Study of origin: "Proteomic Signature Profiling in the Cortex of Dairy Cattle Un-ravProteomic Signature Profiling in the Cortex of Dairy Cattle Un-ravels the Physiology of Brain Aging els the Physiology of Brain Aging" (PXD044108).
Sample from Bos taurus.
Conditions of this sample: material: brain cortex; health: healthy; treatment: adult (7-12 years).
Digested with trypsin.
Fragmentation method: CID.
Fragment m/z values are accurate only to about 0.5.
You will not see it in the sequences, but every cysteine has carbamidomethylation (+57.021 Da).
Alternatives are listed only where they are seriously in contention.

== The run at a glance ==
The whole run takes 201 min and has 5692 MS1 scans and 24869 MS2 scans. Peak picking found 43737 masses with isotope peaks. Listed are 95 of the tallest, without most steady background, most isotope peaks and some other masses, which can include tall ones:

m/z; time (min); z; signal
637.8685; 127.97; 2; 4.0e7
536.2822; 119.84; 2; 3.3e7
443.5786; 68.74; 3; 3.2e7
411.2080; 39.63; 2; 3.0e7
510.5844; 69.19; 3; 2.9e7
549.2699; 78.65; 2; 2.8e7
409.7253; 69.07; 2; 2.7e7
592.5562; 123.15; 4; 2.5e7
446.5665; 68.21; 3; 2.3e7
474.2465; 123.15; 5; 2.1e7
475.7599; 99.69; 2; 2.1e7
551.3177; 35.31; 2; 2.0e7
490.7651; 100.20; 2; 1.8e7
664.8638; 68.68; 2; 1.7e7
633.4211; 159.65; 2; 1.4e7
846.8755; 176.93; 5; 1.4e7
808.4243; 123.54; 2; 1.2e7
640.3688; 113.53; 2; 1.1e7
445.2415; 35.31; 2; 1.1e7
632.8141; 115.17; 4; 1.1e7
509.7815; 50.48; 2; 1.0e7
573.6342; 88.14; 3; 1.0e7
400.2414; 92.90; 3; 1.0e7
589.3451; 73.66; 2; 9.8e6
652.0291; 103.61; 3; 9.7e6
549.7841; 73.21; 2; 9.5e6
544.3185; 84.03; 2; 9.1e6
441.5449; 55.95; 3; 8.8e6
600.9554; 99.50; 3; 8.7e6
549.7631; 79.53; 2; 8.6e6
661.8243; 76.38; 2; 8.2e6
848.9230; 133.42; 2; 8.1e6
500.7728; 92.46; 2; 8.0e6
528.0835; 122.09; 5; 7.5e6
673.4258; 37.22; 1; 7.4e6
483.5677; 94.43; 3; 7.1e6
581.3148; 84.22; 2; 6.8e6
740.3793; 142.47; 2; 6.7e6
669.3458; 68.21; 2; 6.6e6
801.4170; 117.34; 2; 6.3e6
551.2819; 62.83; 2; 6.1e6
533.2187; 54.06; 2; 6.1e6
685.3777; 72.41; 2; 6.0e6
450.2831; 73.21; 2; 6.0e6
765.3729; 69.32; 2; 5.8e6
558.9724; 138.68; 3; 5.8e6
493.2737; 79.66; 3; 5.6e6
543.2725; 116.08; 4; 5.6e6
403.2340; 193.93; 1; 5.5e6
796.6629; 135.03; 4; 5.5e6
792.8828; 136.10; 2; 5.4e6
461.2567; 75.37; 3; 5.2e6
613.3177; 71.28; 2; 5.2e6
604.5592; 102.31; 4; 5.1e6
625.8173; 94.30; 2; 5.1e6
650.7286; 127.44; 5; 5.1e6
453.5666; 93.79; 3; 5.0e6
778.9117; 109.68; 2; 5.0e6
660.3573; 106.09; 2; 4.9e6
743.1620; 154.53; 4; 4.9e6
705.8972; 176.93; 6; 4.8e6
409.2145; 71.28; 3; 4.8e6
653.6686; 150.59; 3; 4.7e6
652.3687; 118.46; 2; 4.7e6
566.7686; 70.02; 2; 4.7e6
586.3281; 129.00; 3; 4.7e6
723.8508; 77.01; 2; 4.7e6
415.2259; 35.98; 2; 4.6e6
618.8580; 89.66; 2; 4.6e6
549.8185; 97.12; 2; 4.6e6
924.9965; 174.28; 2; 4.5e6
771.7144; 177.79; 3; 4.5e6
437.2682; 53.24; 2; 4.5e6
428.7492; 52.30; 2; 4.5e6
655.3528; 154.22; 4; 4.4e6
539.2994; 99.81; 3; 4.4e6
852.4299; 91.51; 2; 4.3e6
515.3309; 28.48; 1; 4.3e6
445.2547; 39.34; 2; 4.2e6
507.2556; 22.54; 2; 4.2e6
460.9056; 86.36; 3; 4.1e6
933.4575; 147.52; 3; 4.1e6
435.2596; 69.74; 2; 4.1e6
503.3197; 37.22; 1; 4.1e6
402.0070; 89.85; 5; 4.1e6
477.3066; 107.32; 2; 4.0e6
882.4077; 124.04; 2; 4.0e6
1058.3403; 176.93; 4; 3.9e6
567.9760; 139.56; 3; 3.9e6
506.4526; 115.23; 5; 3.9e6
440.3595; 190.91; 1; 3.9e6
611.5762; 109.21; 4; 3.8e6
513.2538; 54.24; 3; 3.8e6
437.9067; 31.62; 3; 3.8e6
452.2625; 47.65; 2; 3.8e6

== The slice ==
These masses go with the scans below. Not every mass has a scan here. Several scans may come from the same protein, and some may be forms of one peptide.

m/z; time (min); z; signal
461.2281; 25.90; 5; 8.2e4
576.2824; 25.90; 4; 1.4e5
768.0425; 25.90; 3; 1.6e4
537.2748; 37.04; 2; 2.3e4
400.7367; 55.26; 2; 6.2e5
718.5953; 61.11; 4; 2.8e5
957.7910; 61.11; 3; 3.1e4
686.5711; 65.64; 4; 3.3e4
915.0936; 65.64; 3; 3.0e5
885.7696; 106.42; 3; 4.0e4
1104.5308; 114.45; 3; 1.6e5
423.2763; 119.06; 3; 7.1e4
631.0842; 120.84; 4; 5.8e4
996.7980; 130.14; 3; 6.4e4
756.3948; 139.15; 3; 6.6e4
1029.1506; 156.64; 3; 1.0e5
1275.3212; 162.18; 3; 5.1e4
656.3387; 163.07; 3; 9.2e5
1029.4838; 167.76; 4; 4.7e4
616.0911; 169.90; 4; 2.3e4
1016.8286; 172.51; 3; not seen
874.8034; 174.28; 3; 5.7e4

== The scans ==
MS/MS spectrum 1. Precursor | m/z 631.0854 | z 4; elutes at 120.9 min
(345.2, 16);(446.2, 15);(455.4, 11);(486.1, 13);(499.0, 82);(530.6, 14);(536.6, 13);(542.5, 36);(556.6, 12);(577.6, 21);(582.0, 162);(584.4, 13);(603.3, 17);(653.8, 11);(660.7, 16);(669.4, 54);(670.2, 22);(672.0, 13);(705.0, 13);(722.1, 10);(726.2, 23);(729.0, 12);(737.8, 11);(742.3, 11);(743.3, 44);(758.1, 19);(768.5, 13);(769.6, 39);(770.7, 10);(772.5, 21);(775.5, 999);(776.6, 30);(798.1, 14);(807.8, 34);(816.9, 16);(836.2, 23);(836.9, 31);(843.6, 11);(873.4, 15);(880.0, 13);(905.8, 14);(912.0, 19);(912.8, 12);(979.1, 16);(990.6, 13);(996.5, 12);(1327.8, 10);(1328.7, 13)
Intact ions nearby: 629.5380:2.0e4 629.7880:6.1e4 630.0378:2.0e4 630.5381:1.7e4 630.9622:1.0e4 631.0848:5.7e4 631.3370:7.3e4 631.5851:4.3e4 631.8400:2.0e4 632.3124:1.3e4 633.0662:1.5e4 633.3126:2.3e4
Interpretation: TPPASLFHGYLPEN[Deamidated]GVLRPEPTK, 85%
Protein: Synaptopodin (SYNPO, E1BA93)
Marked peaks:
y9++ 499.0
y12++ 669.4
y13++ 726.2
y21+++ 775.5
y15++ 836.2

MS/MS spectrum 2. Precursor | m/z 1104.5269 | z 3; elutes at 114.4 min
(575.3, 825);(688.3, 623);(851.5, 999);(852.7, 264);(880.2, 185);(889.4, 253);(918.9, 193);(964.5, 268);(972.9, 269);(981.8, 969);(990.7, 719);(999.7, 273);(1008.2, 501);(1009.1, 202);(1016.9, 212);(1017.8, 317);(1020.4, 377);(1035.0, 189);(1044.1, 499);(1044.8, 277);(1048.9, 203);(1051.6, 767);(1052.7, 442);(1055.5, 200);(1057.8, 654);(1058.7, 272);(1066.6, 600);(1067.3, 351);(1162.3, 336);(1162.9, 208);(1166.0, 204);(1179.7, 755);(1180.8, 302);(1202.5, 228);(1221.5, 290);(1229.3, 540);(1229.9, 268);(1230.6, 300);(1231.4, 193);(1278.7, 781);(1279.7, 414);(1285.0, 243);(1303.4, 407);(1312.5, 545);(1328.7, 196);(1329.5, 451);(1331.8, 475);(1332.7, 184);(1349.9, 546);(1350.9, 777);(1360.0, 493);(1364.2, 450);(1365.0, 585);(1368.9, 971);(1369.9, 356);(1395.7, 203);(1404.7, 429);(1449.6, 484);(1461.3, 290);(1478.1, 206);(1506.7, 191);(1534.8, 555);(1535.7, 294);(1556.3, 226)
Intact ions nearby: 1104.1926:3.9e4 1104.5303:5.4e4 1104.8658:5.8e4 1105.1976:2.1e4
Interpretation: AEVN[Deamidated]GLAAQGKYEGSGEDGGAAVQSLYIANHAY, 75%; else AEVNGLAAQGKYEGSGEDGGAAVQSLYIANHAY isolated at M+1, 10%
Protein: Fructose-bisphosphate aldolase (ALDOC, A0A3S5ZPB0)
Marked peaks (top candidate):
y5 575.3
y6 688.3
y7 851.5
y7 iso1 852.7
b18++ 889.4
y18++ 918.9
y8 964.5
y20++ 990.7
b22++ 1017.8
y9 1051.6
y9 iso1 1052.7
y21++ 1055.5
b23++ 1067.3
y10 1179.7
y10 iso1 1180.8
y24++ 1229.3
y11 1278.7
y11 iso1 1279.7
b27++ 1312.5
y26++ 1328.7
y12 1349.9
y27++ 1364.2
b29-H2O++ 1395.7
b29++ 1404.7
y29++ 1449.6
y30++ 1506.7
y15 1534.8
y15 iso1 1535.7
y31++ 1556.3

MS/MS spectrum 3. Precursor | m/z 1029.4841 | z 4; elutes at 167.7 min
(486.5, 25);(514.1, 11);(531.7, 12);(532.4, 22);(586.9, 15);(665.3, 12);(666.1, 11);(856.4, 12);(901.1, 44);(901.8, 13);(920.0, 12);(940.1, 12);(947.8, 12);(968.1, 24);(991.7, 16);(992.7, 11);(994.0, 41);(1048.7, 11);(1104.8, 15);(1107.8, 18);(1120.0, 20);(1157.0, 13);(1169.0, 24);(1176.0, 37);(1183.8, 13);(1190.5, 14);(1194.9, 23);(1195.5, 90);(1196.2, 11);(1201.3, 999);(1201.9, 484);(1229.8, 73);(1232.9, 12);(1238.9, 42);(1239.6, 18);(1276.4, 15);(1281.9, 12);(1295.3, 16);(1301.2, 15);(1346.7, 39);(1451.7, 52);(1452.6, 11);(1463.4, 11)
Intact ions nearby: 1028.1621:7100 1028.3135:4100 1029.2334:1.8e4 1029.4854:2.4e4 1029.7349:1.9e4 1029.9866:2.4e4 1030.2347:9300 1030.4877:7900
Interpretation: LTWIPGDDNNSPITDYVVQFEEDQ[Deamidated]FQPGVWHDHSK, 35%; else LTWIPGDDNNSPITDYVVQ[Deamidated]FEEDQFQPGVWHDHSK, 20%; else LTWIPGDDNNSPITDYVVQFEEDQFQPGVWHDHSK isolated at M+1, 15%; else LTWIPGDDNNSPITDYVVQFEEDQFQ[Deamidated]PGVWHDHSK, 10%
Protein: Neurofascin (NFASC, A0A3Q1MFX0), if the peptide is right
Marked peaks (top candidate):
y24+++ 968.1
y16++ 994.0
y30+++ 1169.0
b11-H2O 1195.5
y31+++ 1201.3
y20-H2O++ 1229.8
y22++ 1346.7
y24++ 1451.7

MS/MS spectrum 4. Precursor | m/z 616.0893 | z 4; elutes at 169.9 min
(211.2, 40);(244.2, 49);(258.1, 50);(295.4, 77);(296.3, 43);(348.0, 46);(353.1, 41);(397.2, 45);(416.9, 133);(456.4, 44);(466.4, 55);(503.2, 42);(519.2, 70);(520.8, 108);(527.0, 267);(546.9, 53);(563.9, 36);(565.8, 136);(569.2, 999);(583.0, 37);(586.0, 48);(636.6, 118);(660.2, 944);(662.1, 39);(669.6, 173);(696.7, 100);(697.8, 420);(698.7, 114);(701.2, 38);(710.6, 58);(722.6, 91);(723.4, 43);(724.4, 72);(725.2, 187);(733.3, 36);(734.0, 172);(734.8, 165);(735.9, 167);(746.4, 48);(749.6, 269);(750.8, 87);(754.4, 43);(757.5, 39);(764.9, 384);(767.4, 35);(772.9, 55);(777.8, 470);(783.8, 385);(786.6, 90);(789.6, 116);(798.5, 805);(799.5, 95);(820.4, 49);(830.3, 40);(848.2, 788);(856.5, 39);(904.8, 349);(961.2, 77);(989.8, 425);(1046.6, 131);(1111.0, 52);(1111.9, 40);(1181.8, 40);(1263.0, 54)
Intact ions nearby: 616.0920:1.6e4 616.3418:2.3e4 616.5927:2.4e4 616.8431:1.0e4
Interpretation: LGSLIGLLVEEGEDWKHVEIPK, 99%
Protein: Pyruvate dehydrogenase protein X component (PDHX, P22439)
Marked peaks:
y2 244.2
b3 258.1
b4-H2O 353.1
b5-H2O 466.4
y14+++ 565.8
y17+++ 660.2
y11++ 669.6
y18+++ 697.8
y6 722.6
y6 iso1 723.4
y12-H2O++ or y12-NH3++ 725.2
y12++ 734.0
b8-H2O 749.6
y20+++ 764.9
b8 767.4
y21+++ 783.8
y13-H2O++ 789.6
y13++ 798.5
y14++ 848.2
y15++ 904.8
y16++ 961.2
y17++ 989.8
b12 1181.8

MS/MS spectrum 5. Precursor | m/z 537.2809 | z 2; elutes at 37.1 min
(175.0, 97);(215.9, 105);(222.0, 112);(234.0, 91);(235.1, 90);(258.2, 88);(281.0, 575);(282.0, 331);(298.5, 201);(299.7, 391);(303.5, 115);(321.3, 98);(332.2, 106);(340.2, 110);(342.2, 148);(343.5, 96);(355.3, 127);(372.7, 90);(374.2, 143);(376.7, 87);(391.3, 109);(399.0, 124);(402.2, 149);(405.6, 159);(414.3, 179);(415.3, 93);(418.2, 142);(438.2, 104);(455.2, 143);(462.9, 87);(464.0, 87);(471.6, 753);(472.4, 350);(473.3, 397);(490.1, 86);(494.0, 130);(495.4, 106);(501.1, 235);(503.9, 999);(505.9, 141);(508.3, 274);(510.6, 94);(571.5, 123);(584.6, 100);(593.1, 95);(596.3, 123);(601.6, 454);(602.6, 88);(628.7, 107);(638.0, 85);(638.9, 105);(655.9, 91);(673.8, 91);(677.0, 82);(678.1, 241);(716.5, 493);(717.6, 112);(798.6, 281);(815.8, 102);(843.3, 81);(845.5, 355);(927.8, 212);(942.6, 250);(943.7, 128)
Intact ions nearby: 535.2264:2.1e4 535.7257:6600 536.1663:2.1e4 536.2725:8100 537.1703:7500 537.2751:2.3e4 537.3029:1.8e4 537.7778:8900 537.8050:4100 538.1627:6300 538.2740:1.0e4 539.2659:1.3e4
Interpretation: MPEDQVAKR, 90%
Protein: Neurofascin (NFASC, A0A3Q1MFX0)
Marked peaks:
y1 175.0
y2 303.5
b3-H2O 340.2
y3 374.2
b4-H2O 455.2
y4 or b4 473.3
y5 601.6
y5 iso1 602.6
y6 716.5
y6 iso1 717.6
y7 845.5
y8 942.6
y8 iso1 943.7

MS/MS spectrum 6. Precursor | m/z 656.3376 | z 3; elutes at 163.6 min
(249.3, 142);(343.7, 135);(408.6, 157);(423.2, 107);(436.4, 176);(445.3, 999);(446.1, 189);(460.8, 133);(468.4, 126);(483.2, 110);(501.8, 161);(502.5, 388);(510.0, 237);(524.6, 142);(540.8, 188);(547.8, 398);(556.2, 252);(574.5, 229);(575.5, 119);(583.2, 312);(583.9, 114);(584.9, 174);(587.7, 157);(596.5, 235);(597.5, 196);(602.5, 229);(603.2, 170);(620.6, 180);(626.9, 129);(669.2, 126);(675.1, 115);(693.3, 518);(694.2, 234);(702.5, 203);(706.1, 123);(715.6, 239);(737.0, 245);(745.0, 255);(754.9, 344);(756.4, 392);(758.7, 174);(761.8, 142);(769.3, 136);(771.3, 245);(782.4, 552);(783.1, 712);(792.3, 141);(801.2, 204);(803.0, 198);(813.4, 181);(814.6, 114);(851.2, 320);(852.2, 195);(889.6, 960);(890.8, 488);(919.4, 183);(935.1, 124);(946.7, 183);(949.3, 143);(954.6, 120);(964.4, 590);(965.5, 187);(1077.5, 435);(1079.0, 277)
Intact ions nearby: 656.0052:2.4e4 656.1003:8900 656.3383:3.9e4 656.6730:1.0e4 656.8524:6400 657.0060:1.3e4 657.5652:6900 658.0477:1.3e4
Interpretation: LAMQEFMILPVGAENFR isolated at M+1, 90%
Protein: Alpha-enolase (ENO1, Q9XSJ4)
Marked peaks:
y8++ 445.3
b8++ 483.2
y9++ 501.8
b5-NH3 556.2
b10++ 587.7
y6 693.3
y6 iso1 694.2
y13++ 761.8
y7 792.3
y8 889.6
b8 964.4
b8 iso1 965.5
b9 1077.5

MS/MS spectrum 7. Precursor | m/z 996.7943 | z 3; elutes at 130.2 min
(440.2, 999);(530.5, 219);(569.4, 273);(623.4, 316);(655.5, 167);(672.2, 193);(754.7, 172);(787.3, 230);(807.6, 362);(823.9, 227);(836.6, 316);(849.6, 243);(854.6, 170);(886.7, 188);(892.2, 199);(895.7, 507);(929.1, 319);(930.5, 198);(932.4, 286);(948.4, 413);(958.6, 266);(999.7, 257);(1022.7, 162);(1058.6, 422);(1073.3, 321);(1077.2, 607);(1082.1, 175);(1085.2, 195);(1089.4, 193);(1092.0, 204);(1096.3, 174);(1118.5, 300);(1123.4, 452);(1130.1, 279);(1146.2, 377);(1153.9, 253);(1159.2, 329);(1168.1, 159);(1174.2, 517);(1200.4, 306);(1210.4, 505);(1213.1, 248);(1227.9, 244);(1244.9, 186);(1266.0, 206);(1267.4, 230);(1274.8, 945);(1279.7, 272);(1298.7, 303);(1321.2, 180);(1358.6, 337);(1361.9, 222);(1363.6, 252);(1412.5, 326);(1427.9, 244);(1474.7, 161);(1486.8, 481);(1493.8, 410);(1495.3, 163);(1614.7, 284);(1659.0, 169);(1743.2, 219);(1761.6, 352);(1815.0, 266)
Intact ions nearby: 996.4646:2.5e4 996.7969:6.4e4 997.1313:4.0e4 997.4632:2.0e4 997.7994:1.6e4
Interpretation: DQGEAGLEEEPFALGAEASNFQQEPAPR isolated at M+1, 40%; else DQGEAGLEEEPFALGAEASN[Deamidated]FQQEPAPR, 20%; else DQGEAGLEEEPFALGAEASNFQQ[Deamidated]EPAPR, 15%; else DQGEAGLEEEPFALGAEASNFQ[Deamidated]QEPAPR, 10%
Protein: Synaptopodin (SYNPO, E1BA93)
Marked peaks (top candidate):
y4 440.2
y5 569.4
b20-H2O++ 999.7
b10 1058.6
b21-H2O++ 1073.3
b21++ 1082.1
b22++ 1146.2
y21++ 1159.2
b23++ 1210.4
b24++ 1274.8
y24++ 1279.7
b26++ 1358.6
y26-H2O++ 1363.6
b14 1486.8
y15 or b16 1614.7
b18 1815.0

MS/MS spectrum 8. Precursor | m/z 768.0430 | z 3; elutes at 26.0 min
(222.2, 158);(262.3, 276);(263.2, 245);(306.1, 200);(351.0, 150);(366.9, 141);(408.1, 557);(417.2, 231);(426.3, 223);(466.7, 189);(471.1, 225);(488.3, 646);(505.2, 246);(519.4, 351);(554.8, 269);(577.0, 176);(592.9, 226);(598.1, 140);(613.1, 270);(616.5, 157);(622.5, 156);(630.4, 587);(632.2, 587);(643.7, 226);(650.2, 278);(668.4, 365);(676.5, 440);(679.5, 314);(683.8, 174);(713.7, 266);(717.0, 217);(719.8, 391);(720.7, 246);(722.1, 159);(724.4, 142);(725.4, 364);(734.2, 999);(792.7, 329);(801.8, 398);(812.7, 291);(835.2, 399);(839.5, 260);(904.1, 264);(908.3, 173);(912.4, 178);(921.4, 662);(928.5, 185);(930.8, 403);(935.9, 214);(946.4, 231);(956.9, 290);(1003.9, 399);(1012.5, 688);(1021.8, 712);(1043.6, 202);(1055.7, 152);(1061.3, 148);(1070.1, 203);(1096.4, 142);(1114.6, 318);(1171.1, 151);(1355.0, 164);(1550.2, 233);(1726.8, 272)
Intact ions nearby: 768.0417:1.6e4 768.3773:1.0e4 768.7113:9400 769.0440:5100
Interpretation: EGKEEKPEKDAQDTTKPEDK, 90%
Protein: Brain acid soluble protein 1 (BASP1, P80724)
Marked peaks:
y2 262.3
b6++ 351.0
b4-H2O 426.3
y4-NH3 471.1
y4 488.3
b10-H2O++ 577.0
y5 616.5
b12-H2O++ 676.5
y12-H2O++ 679.5
b19+++ 719.8
y19+++ 725.4
y14++ 801.8
b16++ 908.3
b17++ 956.9
y9-H2O 1043.6
b9 1055.7
y9 1061.3

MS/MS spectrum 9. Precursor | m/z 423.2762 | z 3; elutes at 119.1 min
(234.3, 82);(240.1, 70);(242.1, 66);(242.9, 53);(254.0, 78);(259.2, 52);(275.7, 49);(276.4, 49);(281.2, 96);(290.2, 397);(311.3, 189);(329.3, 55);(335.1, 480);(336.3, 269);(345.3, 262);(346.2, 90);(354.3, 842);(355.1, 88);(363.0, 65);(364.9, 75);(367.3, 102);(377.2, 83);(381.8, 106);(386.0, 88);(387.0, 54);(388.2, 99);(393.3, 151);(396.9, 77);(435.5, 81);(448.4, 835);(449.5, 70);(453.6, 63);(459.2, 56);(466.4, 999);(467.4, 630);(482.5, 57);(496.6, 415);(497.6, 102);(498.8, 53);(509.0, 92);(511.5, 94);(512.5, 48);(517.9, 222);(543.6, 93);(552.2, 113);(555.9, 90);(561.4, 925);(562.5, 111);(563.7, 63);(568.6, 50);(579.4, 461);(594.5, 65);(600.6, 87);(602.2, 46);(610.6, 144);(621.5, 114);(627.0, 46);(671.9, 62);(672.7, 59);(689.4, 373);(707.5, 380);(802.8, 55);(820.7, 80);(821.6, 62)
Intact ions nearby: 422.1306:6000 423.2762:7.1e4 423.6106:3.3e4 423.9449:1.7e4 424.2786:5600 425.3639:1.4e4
Interpretation: RPLVLQLITSK, 99%
Protein: a variant or close relative of Dynamin-1 (DNM1, Q08DF4)
Marked peaks:
y5++ or b5-H2O++ 281.2
b5++ 290.2
y3 335.1
y6++ or b6-H2O++ 345.3
b6++ 354.3
b3 367.3
y4 448.4
y4 iso1 449.5
b4 466.4
b9-H2O++ 509.0
b9++ 517.9
y5 or b10++ 561.4
b5 579.4
y6 689.4
b6 707.5
b7 820.7

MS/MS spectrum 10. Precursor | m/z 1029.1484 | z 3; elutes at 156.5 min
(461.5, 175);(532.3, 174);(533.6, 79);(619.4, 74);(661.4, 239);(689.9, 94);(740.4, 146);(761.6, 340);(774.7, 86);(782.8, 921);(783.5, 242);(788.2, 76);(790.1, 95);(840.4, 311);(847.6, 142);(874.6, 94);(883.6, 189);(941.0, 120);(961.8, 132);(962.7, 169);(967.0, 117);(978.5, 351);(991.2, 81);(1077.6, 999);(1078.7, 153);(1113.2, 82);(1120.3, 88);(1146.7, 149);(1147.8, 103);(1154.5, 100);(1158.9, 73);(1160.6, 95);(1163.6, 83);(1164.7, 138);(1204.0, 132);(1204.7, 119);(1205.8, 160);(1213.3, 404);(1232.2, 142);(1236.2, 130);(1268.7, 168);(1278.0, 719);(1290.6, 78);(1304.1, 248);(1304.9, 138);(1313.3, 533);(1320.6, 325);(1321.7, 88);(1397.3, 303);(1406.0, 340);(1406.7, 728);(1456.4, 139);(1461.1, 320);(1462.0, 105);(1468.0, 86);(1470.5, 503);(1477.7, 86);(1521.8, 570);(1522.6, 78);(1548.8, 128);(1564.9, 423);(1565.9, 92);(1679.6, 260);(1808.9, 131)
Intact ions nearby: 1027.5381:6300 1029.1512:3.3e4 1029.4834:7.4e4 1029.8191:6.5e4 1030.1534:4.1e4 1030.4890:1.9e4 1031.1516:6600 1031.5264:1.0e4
Interpretation: SFIRDYPVVSIEDPFDQDDWEAWQK, 99%
Protein: Alpha-enolase (ENO1, Q9XSJ4)
Marked peaks:
y3 461.5
y4 532.3
b5 619.4
y5 661.4
b13++ 761.6
y12++ 782.8
y13++ 840.4
y6 847.6
b15-H2O++ 874.6
b15++ 883.6
b16++ 941.0
y15++ 961.8
y7 962.7
b8 978.5
y8 or b9 1077.6
b19++ 1120.3
b10-H2O 1146.7
b10-H2O iso1 1147.8
b10 1164.7
y9 1205.8
b20++ 1213.3
b21-H2O++ 1268.7
b21++ or b11 1278.0
b22-H2O++ 1304.1
b22++ 1313.3
y10 1320.6
y10 iso1 1321.7
b23-H2O++ 1397.3
b23++ 1406.0
b24++ 1470.5
b13 1521.8
y12 1564.9
y12 iso1 1565.9
y13 1679.6
y14 1808.9

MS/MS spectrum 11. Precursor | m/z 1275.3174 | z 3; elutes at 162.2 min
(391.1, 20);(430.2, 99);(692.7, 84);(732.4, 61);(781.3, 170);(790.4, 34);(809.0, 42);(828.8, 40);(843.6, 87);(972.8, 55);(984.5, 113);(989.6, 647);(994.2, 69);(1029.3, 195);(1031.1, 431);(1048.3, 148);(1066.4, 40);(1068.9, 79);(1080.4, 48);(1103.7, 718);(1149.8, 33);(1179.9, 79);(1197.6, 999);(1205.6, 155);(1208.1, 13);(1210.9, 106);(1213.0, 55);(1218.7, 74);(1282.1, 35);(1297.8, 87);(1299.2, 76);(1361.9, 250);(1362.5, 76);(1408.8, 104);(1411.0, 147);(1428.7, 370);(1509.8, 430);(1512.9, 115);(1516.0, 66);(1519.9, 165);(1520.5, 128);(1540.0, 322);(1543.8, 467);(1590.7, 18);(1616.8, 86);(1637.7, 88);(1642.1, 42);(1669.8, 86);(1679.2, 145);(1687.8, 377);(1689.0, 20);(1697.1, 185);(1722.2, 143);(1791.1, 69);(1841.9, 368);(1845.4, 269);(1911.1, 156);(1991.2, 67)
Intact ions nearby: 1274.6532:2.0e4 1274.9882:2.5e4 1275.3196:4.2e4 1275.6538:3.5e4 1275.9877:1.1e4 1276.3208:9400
Interpretation: EALSIIGDINTTTVSTPMPPPVDDSWLQVQSVPTGR isolated at M+2, 55%
Protein: Dynamin-1 (DNM1, Q08DF4), if the peptide is right
Marked peaks:
y4 430.2
b8-H2O 781.3
b16++ 809.0
y8 843.6
y18++ 989.6
b21++ 1068.9
y20++ 1103.7
y22++ 1197.6
y24++ 1297.8
b14 1428.7
b15 1516.0
b29++ 1540.0
b16 1616.8
y15-NH3 1669.8
b32-H2O++ 1687.8
b32++ 1697.1

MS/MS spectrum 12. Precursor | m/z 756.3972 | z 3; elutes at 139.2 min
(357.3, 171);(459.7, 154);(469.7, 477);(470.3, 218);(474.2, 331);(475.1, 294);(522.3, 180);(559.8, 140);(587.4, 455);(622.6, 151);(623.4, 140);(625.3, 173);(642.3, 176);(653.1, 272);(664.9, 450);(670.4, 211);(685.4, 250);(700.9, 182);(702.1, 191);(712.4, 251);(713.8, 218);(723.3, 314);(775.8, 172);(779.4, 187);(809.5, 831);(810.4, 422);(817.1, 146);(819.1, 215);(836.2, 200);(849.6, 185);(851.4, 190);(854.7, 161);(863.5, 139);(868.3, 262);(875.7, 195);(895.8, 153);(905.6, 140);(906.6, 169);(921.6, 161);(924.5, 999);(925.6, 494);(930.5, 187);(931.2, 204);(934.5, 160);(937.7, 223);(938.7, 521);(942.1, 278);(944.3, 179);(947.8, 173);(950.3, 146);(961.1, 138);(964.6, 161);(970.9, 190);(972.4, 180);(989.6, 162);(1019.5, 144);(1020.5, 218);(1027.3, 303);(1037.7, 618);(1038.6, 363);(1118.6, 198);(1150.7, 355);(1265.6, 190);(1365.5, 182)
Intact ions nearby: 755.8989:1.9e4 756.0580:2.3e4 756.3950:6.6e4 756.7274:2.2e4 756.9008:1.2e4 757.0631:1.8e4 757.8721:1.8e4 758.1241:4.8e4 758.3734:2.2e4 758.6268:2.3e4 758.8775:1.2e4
Interpretation: unassigned

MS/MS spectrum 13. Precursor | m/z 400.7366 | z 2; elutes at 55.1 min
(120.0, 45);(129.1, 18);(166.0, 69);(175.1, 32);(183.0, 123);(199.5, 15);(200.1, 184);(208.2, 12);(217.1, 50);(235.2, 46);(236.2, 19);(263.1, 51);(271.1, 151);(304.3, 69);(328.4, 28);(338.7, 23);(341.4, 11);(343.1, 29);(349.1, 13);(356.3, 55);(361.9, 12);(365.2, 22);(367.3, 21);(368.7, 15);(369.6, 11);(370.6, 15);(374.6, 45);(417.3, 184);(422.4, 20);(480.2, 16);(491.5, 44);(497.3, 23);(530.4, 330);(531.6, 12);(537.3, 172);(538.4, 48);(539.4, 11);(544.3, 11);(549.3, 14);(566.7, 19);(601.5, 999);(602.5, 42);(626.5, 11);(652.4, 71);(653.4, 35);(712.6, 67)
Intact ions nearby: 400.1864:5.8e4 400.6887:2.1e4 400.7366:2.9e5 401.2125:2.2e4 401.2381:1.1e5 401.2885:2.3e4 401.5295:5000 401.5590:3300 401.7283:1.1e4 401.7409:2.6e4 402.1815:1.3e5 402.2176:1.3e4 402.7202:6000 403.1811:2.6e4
Interpretation: AQALLER, 90%
Marked peaks:
y1 175.1
b2-NH3 183.0
b2 200.1
b3 271.1
y2 304.3
y6++ 365.2
b4-NH3 367.3
y3 417.3
b5 497.3
y4 530.4
y4 iso1 531.6
y5 601.5
y5 iso1 602.5

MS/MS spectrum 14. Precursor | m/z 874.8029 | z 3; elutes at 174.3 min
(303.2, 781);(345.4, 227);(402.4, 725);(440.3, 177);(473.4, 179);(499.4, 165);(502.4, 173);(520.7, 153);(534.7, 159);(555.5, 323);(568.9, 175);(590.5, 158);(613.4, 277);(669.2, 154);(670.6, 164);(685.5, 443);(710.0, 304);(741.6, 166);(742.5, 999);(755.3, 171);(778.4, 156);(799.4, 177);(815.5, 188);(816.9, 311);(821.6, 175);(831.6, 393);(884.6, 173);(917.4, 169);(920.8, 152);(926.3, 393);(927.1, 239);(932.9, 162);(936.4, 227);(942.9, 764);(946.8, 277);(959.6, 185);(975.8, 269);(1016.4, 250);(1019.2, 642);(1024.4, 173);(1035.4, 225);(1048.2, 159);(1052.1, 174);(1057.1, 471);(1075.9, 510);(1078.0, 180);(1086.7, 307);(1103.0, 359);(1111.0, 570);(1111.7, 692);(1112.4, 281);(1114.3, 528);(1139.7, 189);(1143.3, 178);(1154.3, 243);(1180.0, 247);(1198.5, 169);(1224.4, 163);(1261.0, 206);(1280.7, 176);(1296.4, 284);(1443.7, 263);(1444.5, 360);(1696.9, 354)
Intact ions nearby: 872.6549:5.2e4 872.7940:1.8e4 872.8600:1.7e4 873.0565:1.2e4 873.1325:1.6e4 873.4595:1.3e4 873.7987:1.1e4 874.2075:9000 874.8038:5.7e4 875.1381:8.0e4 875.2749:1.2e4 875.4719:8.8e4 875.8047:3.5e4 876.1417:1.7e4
Interpretation: TFFPGQGNNAYVFPGVALGVIAGGIR, 90%
Protein: Malic enzyme (ME3, A0AAA9TYB8)
Marked peaks:
y3 345.4
y4 402.4
y5 473.4
y13++ 590.5
y7 685.5
y8 742.5
b15++ 799.4
b17++ 884.6
b10-H2O 1016.4
b20++ 1019.2
b21++ 1075.9
b22++ 1111.0
y23++ 1114.3
b23++ 1139.7
y25++ 1261.0
b13 1443.7
b16 1696.9

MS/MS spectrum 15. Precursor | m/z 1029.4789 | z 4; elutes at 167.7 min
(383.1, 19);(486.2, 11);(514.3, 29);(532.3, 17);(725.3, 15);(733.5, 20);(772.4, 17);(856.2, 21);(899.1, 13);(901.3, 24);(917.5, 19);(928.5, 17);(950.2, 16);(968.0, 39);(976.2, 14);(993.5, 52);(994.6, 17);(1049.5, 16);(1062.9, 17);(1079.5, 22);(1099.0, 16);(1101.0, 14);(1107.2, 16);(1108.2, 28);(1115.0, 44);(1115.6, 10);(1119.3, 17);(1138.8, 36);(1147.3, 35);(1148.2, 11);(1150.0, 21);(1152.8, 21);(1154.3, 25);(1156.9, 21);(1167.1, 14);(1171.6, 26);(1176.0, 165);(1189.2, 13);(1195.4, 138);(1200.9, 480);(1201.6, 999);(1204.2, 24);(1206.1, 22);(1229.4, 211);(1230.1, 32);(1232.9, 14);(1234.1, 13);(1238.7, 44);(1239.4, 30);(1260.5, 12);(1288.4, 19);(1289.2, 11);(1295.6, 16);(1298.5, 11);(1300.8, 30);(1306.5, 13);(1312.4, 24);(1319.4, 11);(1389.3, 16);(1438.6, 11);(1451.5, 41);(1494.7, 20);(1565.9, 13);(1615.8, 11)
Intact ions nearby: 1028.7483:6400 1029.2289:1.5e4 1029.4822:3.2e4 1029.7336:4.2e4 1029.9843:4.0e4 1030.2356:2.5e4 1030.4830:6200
Interpretation: LTWIPGDDNNSPITDYVVQFEEDQFQPGVWHDHSK isolated at M+1, 55%; else LTWIPGDDNNSPITDYVVQ[Deamidated]FEEDQFQPGVWHDHSK, 15%
Protein: Neurofascin (NFASC, A0A3Q1MFX0), if the peptide is right
Marked peaks (top candidate):
b4 514.3
y24+++ 968.0
y16++ 993.5
b20++ 1138.8
y19++ 1156.9
b11-H2O or y31-NH3+++ 1195.4
y31+++ 1200.9
y20-H2O++ 1229.4
y33+++ 1300.8
y24++ 1451.5
y25++ 1494.7

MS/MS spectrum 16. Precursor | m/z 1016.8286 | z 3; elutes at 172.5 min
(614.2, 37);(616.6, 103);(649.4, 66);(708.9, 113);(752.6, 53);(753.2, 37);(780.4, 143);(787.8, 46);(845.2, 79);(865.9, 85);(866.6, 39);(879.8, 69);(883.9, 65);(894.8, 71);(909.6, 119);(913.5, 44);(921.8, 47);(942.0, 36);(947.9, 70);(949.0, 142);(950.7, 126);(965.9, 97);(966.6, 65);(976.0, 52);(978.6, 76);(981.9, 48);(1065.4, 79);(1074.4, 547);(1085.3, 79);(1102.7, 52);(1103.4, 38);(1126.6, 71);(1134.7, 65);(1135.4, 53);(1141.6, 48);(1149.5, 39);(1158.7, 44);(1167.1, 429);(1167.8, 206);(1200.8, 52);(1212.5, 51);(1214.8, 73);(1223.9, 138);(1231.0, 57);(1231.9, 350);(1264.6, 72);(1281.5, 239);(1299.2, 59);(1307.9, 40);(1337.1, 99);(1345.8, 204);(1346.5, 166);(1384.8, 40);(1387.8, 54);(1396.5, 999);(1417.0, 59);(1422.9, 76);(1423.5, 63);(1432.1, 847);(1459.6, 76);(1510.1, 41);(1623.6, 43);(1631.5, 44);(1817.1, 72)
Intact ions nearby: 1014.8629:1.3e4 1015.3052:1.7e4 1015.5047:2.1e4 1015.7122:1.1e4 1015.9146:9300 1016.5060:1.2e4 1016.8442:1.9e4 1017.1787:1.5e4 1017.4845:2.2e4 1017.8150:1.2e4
Interpretation: NAATEDLWESLEN[Deamidated]ASGKPIAAVMNTWTK, 85%; else N[Deamidated]AATEDLWESLENASGKPIAAVMNTWTK, 5%
The site of the modification is ambiguous.
Protein: Aminopeptidase (NPEPPS, E1BP91)
Marked peaks (top candidate):
y11++ 616.6
y5 649.4
y13++ 708.9
y14++ 752.6
y6 780.4
y7 879.8
b17++ 909.6
b18-H2O++ 949.0
y8 950.7
y18++ 966.6
y20++ 1074.4
y10 1134.7
b22++ 1135.4
y21++ 1167.1
b23++ 1200.8
y11-NH3 1214.8
y11 1231.9
y23++ 1281.5
y24++ 1346.5
y25++ 1396.5
y13 1417.0
y26++ 1432.1

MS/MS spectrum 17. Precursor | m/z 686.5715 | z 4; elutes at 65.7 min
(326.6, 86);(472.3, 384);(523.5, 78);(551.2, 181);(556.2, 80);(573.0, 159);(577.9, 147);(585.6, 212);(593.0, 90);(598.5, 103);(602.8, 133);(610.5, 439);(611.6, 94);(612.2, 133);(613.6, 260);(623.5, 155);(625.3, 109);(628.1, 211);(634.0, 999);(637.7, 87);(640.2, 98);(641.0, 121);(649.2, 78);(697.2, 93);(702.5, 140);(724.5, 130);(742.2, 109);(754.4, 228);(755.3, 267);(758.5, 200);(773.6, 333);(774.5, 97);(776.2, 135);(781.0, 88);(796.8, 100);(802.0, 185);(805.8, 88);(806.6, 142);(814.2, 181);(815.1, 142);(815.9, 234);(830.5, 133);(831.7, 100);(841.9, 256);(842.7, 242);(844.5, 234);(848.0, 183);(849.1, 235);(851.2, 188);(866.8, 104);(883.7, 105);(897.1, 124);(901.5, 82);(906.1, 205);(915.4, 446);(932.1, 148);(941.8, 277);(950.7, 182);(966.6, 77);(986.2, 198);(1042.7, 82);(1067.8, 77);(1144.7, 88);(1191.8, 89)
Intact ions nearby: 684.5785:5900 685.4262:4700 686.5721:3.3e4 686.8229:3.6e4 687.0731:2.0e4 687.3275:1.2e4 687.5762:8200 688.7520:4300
Interpretation: AEGAGTEEEGTPKENEAQAAAETPEVK, 90%
Protein: Brain acid soluble protein 1 (BASP1, P80724)
Marked peaks:
y4 472.3
y6 702.5
y7 773.6
y7 iso1 774.5
y8 844.5
b17++ 851.2
y9 915.4
b19++ 950.7
b20++ 986.2

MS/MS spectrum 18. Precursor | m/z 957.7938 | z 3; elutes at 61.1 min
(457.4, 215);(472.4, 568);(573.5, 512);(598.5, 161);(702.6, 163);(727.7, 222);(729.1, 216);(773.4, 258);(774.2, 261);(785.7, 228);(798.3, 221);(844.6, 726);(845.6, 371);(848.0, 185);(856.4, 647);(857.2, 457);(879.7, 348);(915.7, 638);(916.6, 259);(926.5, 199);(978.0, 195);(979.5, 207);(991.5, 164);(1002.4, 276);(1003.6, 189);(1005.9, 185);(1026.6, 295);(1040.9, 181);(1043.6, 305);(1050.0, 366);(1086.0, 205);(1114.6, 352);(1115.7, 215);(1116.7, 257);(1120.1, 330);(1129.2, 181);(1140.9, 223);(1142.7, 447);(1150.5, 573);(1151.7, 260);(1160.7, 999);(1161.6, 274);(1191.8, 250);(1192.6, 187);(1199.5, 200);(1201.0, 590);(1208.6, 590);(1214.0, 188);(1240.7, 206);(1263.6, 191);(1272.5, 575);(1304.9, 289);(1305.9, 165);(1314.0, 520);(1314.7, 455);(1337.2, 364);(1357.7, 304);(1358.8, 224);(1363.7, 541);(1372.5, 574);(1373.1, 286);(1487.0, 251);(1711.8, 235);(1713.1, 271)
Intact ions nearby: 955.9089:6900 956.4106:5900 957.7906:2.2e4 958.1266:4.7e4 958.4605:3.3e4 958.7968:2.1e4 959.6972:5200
Relative to scan 17, the neutral mass is about 128.10 Da heavier. Recurring here: scan 17's y4, y6, y7, y8 and y9. Moved by the same mass, divided by the ion's charge: scan 17's b20++ to 1050.0 (b21++ here).
Interpretation: KAEGAGTEEEGTPKENEAQAAAETPEVK, 99%
Protein: Brain acid soluble protein 1 (BASP1, P80724)
Marked peaks:
b5 457.4
y4 472.4
y5 573.5
b7-NH3 598.5
y6 702.6
y7 773.4
y8 844.6
y8 iso1 845.6
y16++ 856.4
b17++ 879.7
y9 915.7
y9 iso1 916.6
b10 1002.4
b10 iso1 1003.6
y10-NH3 1026.6
y10 1043.6
b21++ 1050.0
b22++ 1086.0
y11 1114.6
y11 iso1 1115.7
y21++ 1129.2
b12-H2O 1142.7
b12 1160.7
b12 iso1 1161.6
b24-H2O++ 1191.8
y25++ 1272.5
b26-H2O++ 1304.9
b26++ 1314.0
y13 1357.7
y13 iso1 1358.8
y27++ 1372.5
y14 1487.0
y16 1711.8

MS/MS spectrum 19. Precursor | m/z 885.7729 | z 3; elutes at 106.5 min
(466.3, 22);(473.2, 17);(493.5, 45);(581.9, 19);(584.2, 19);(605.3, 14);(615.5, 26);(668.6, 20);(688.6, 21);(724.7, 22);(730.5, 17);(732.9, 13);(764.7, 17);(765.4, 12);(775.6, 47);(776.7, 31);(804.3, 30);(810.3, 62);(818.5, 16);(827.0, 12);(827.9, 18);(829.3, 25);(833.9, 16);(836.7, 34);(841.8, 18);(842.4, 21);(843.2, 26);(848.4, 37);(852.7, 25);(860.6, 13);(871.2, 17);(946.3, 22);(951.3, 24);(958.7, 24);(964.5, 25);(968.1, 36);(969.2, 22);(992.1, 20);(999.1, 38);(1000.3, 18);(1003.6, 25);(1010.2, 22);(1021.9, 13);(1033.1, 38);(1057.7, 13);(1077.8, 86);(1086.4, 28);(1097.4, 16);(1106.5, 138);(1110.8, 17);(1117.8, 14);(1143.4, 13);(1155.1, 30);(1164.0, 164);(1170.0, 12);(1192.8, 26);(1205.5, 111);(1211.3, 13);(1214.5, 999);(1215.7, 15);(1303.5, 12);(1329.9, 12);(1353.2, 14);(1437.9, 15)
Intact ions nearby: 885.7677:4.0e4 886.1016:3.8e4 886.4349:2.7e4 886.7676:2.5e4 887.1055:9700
Interpretation: LNQKPPSSEELEGENPGKEFDTPL, 90%
Protein: 1-phosphatidylinositol 4,5-bisphosphate phosphodiesterase beta-1 (PLCB1, P10894)
Marked peaks:
b4-H2O 466.3
b9-NH3 964.5
b18++ 968.1
y9 1003.6
y20-H2O++ 1077.8
y20++ 1086.4
b20++ 1106.5
b21++ 1164.0
y22++ or b22++ 1214.5

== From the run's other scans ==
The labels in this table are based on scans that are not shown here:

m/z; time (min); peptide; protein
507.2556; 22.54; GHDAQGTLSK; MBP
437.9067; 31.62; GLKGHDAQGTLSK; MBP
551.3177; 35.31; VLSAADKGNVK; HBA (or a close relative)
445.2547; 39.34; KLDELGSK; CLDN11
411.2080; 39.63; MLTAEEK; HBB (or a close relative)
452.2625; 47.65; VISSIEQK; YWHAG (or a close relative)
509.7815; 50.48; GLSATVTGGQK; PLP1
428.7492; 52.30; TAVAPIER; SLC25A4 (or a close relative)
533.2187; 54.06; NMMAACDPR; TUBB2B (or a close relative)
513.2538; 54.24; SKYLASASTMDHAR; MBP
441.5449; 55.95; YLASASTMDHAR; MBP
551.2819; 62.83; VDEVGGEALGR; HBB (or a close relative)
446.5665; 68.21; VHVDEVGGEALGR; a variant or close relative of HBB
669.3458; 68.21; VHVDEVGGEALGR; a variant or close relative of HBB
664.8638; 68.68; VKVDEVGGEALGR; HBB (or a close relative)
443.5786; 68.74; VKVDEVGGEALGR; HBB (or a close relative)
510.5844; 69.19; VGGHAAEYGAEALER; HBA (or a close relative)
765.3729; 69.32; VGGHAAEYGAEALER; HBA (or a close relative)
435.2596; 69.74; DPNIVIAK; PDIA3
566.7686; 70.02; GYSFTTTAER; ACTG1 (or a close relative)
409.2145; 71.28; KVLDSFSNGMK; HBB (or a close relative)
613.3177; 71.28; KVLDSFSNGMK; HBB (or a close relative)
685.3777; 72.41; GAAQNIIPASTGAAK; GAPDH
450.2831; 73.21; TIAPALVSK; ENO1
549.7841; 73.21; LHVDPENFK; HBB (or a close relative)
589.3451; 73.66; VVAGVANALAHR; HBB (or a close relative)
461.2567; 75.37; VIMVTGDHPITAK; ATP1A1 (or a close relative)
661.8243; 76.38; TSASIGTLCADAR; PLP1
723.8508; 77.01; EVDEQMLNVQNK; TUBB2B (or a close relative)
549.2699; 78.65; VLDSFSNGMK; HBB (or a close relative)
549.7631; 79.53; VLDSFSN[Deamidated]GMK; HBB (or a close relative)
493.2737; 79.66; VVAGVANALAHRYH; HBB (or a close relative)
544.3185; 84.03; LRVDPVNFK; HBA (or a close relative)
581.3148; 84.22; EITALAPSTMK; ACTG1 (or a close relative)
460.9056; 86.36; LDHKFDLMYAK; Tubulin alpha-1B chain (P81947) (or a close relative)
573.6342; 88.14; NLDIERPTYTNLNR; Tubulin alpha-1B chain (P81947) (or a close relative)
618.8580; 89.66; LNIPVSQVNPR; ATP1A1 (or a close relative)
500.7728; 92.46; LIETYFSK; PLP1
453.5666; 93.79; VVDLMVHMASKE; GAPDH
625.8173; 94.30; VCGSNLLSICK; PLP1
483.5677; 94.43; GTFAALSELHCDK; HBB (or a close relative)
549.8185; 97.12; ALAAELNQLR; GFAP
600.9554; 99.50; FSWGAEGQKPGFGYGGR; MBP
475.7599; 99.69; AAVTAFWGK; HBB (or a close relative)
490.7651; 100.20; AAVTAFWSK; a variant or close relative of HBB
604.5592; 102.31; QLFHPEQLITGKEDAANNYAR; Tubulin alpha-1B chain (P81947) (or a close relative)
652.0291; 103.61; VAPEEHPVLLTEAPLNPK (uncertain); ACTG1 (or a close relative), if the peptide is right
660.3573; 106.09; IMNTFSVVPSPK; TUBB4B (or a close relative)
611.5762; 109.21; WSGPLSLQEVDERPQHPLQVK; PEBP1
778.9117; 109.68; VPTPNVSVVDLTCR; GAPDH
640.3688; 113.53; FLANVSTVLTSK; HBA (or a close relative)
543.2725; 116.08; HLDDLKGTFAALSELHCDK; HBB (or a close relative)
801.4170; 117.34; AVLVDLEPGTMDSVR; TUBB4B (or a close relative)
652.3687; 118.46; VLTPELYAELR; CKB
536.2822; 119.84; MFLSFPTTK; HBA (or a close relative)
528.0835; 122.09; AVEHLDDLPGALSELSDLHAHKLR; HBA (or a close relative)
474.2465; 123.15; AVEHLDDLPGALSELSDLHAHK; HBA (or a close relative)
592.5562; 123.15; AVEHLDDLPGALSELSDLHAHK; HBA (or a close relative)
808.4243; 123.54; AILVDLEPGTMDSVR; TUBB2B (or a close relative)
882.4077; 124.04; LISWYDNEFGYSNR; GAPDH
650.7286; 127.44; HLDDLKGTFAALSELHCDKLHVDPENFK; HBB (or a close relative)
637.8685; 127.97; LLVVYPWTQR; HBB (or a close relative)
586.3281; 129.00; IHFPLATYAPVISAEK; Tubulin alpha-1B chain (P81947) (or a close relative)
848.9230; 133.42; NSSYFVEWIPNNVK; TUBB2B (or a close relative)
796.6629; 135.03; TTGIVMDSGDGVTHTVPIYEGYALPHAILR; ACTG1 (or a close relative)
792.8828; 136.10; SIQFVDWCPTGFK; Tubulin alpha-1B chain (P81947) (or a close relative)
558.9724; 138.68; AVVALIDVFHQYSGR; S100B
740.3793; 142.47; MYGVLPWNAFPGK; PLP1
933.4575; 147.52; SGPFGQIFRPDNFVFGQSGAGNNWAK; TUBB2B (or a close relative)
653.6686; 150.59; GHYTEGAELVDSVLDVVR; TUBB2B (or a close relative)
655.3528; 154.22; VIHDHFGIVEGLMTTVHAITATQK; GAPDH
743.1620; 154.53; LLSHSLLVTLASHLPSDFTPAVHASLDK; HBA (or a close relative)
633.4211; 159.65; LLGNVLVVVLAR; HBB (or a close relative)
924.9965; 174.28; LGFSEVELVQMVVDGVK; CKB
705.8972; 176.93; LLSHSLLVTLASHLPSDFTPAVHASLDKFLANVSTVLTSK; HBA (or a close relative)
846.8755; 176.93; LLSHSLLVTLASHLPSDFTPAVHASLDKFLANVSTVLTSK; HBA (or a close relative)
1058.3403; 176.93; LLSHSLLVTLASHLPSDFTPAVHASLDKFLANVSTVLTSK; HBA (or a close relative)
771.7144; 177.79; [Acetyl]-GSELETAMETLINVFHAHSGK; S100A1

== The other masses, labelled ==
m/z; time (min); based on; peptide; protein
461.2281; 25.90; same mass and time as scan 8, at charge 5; EGKEEKPEKDAQDTTKPEDK; BASP1
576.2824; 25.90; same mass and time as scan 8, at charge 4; EGKEEKPEKDAQDTTKPEDK; BASP1
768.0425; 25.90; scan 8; EGKEEKPEKDAQDTTKPEDK; BASP1
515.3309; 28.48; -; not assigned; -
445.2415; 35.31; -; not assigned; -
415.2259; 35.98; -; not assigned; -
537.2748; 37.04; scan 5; MPEDQVAKR; NFASC
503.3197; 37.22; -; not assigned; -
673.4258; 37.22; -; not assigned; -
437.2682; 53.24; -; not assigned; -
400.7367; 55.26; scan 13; AQALLER; -
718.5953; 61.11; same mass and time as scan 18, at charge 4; KAEGAGTEEEGTPKENEAQAAAETPEVK; BASP1
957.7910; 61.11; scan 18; KAEGAGTEEEGTPKENEAQAAAETPEVK; BASP1
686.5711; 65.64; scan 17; AEGAGTEEEGTPKENEAQAAAETPEVK; BASP1
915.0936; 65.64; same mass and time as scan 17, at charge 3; AEGAGTEEEGTPKENEAQAAAETPEVK; BASP1
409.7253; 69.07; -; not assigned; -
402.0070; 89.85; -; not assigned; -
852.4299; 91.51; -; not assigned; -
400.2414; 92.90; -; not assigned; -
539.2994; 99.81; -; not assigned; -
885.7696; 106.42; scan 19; LNQKPPSSEELEGENPGKEFDTPL; PLCB1
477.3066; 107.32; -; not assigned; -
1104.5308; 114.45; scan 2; AEVN[Deamidated]GLAAQGKYEGSGEDGGAAVQSLYIANHAY (modification uncertain); ALDOC
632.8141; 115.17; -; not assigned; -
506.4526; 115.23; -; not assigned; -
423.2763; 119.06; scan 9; RPLVLQLITSK; a variant or close relative of DNM1
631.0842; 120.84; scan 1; TPPASLFHGYLPEN[Deamidated]GVLRPEPTK; SYNPO
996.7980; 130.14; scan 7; DQGEAGLEEEPFALGAEASNFQQEPAPR isolated at M+1 (modification uncertain); SYNPO
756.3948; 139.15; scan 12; not assigned; -
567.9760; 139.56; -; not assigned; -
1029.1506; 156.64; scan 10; SFIRDYPVVSIEDPFDQDDWEAWQK; ENO1
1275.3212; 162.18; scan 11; EALSIIGDINTTTVSTPMPPPVDDSWLQVQSVPTGR isolated at M+2 (uncertain); DNM1, if the peptide is right
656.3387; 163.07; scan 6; LAMQEFMILPVGAENFR isolated at M+1; ENO1
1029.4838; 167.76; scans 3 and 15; LTWIPGDDNNSPITDYVVQFEEDQFQPGVWHDHSK isolated at M+1 (uncertain); NFASC, if the peptide is right
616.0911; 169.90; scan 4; LGSLIGLLVEEGEDWKHVEIPK; PDHX
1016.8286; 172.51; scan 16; NAATEDLWESLEN[Deamidated]ASGKPIAAVMNTWTK (site uncertain); NPEPPS
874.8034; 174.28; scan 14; TFFPGQGNNAYVFPGVALGVIAGGIR; ME3
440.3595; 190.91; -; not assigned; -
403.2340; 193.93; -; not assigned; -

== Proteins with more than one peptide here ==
- Scans 1 and 7: 2 peptides of Synaptopodin (SYNPO, E1BA93). These scans cover residues 653-680 and 782-804 of its 1128 residues.
- Scans 6 and 10: 2 peptides of Alpha-enolase (ENO1, Q9XSJ4). These scans cover residues 163-179 and 282-306 of its 434 residues.
- Scans 8, 17 and 18: 3 peptides of Brain acid soluble protein 1 (BASP1, P80724). These scans cover residues 25-72 of its 227 residues.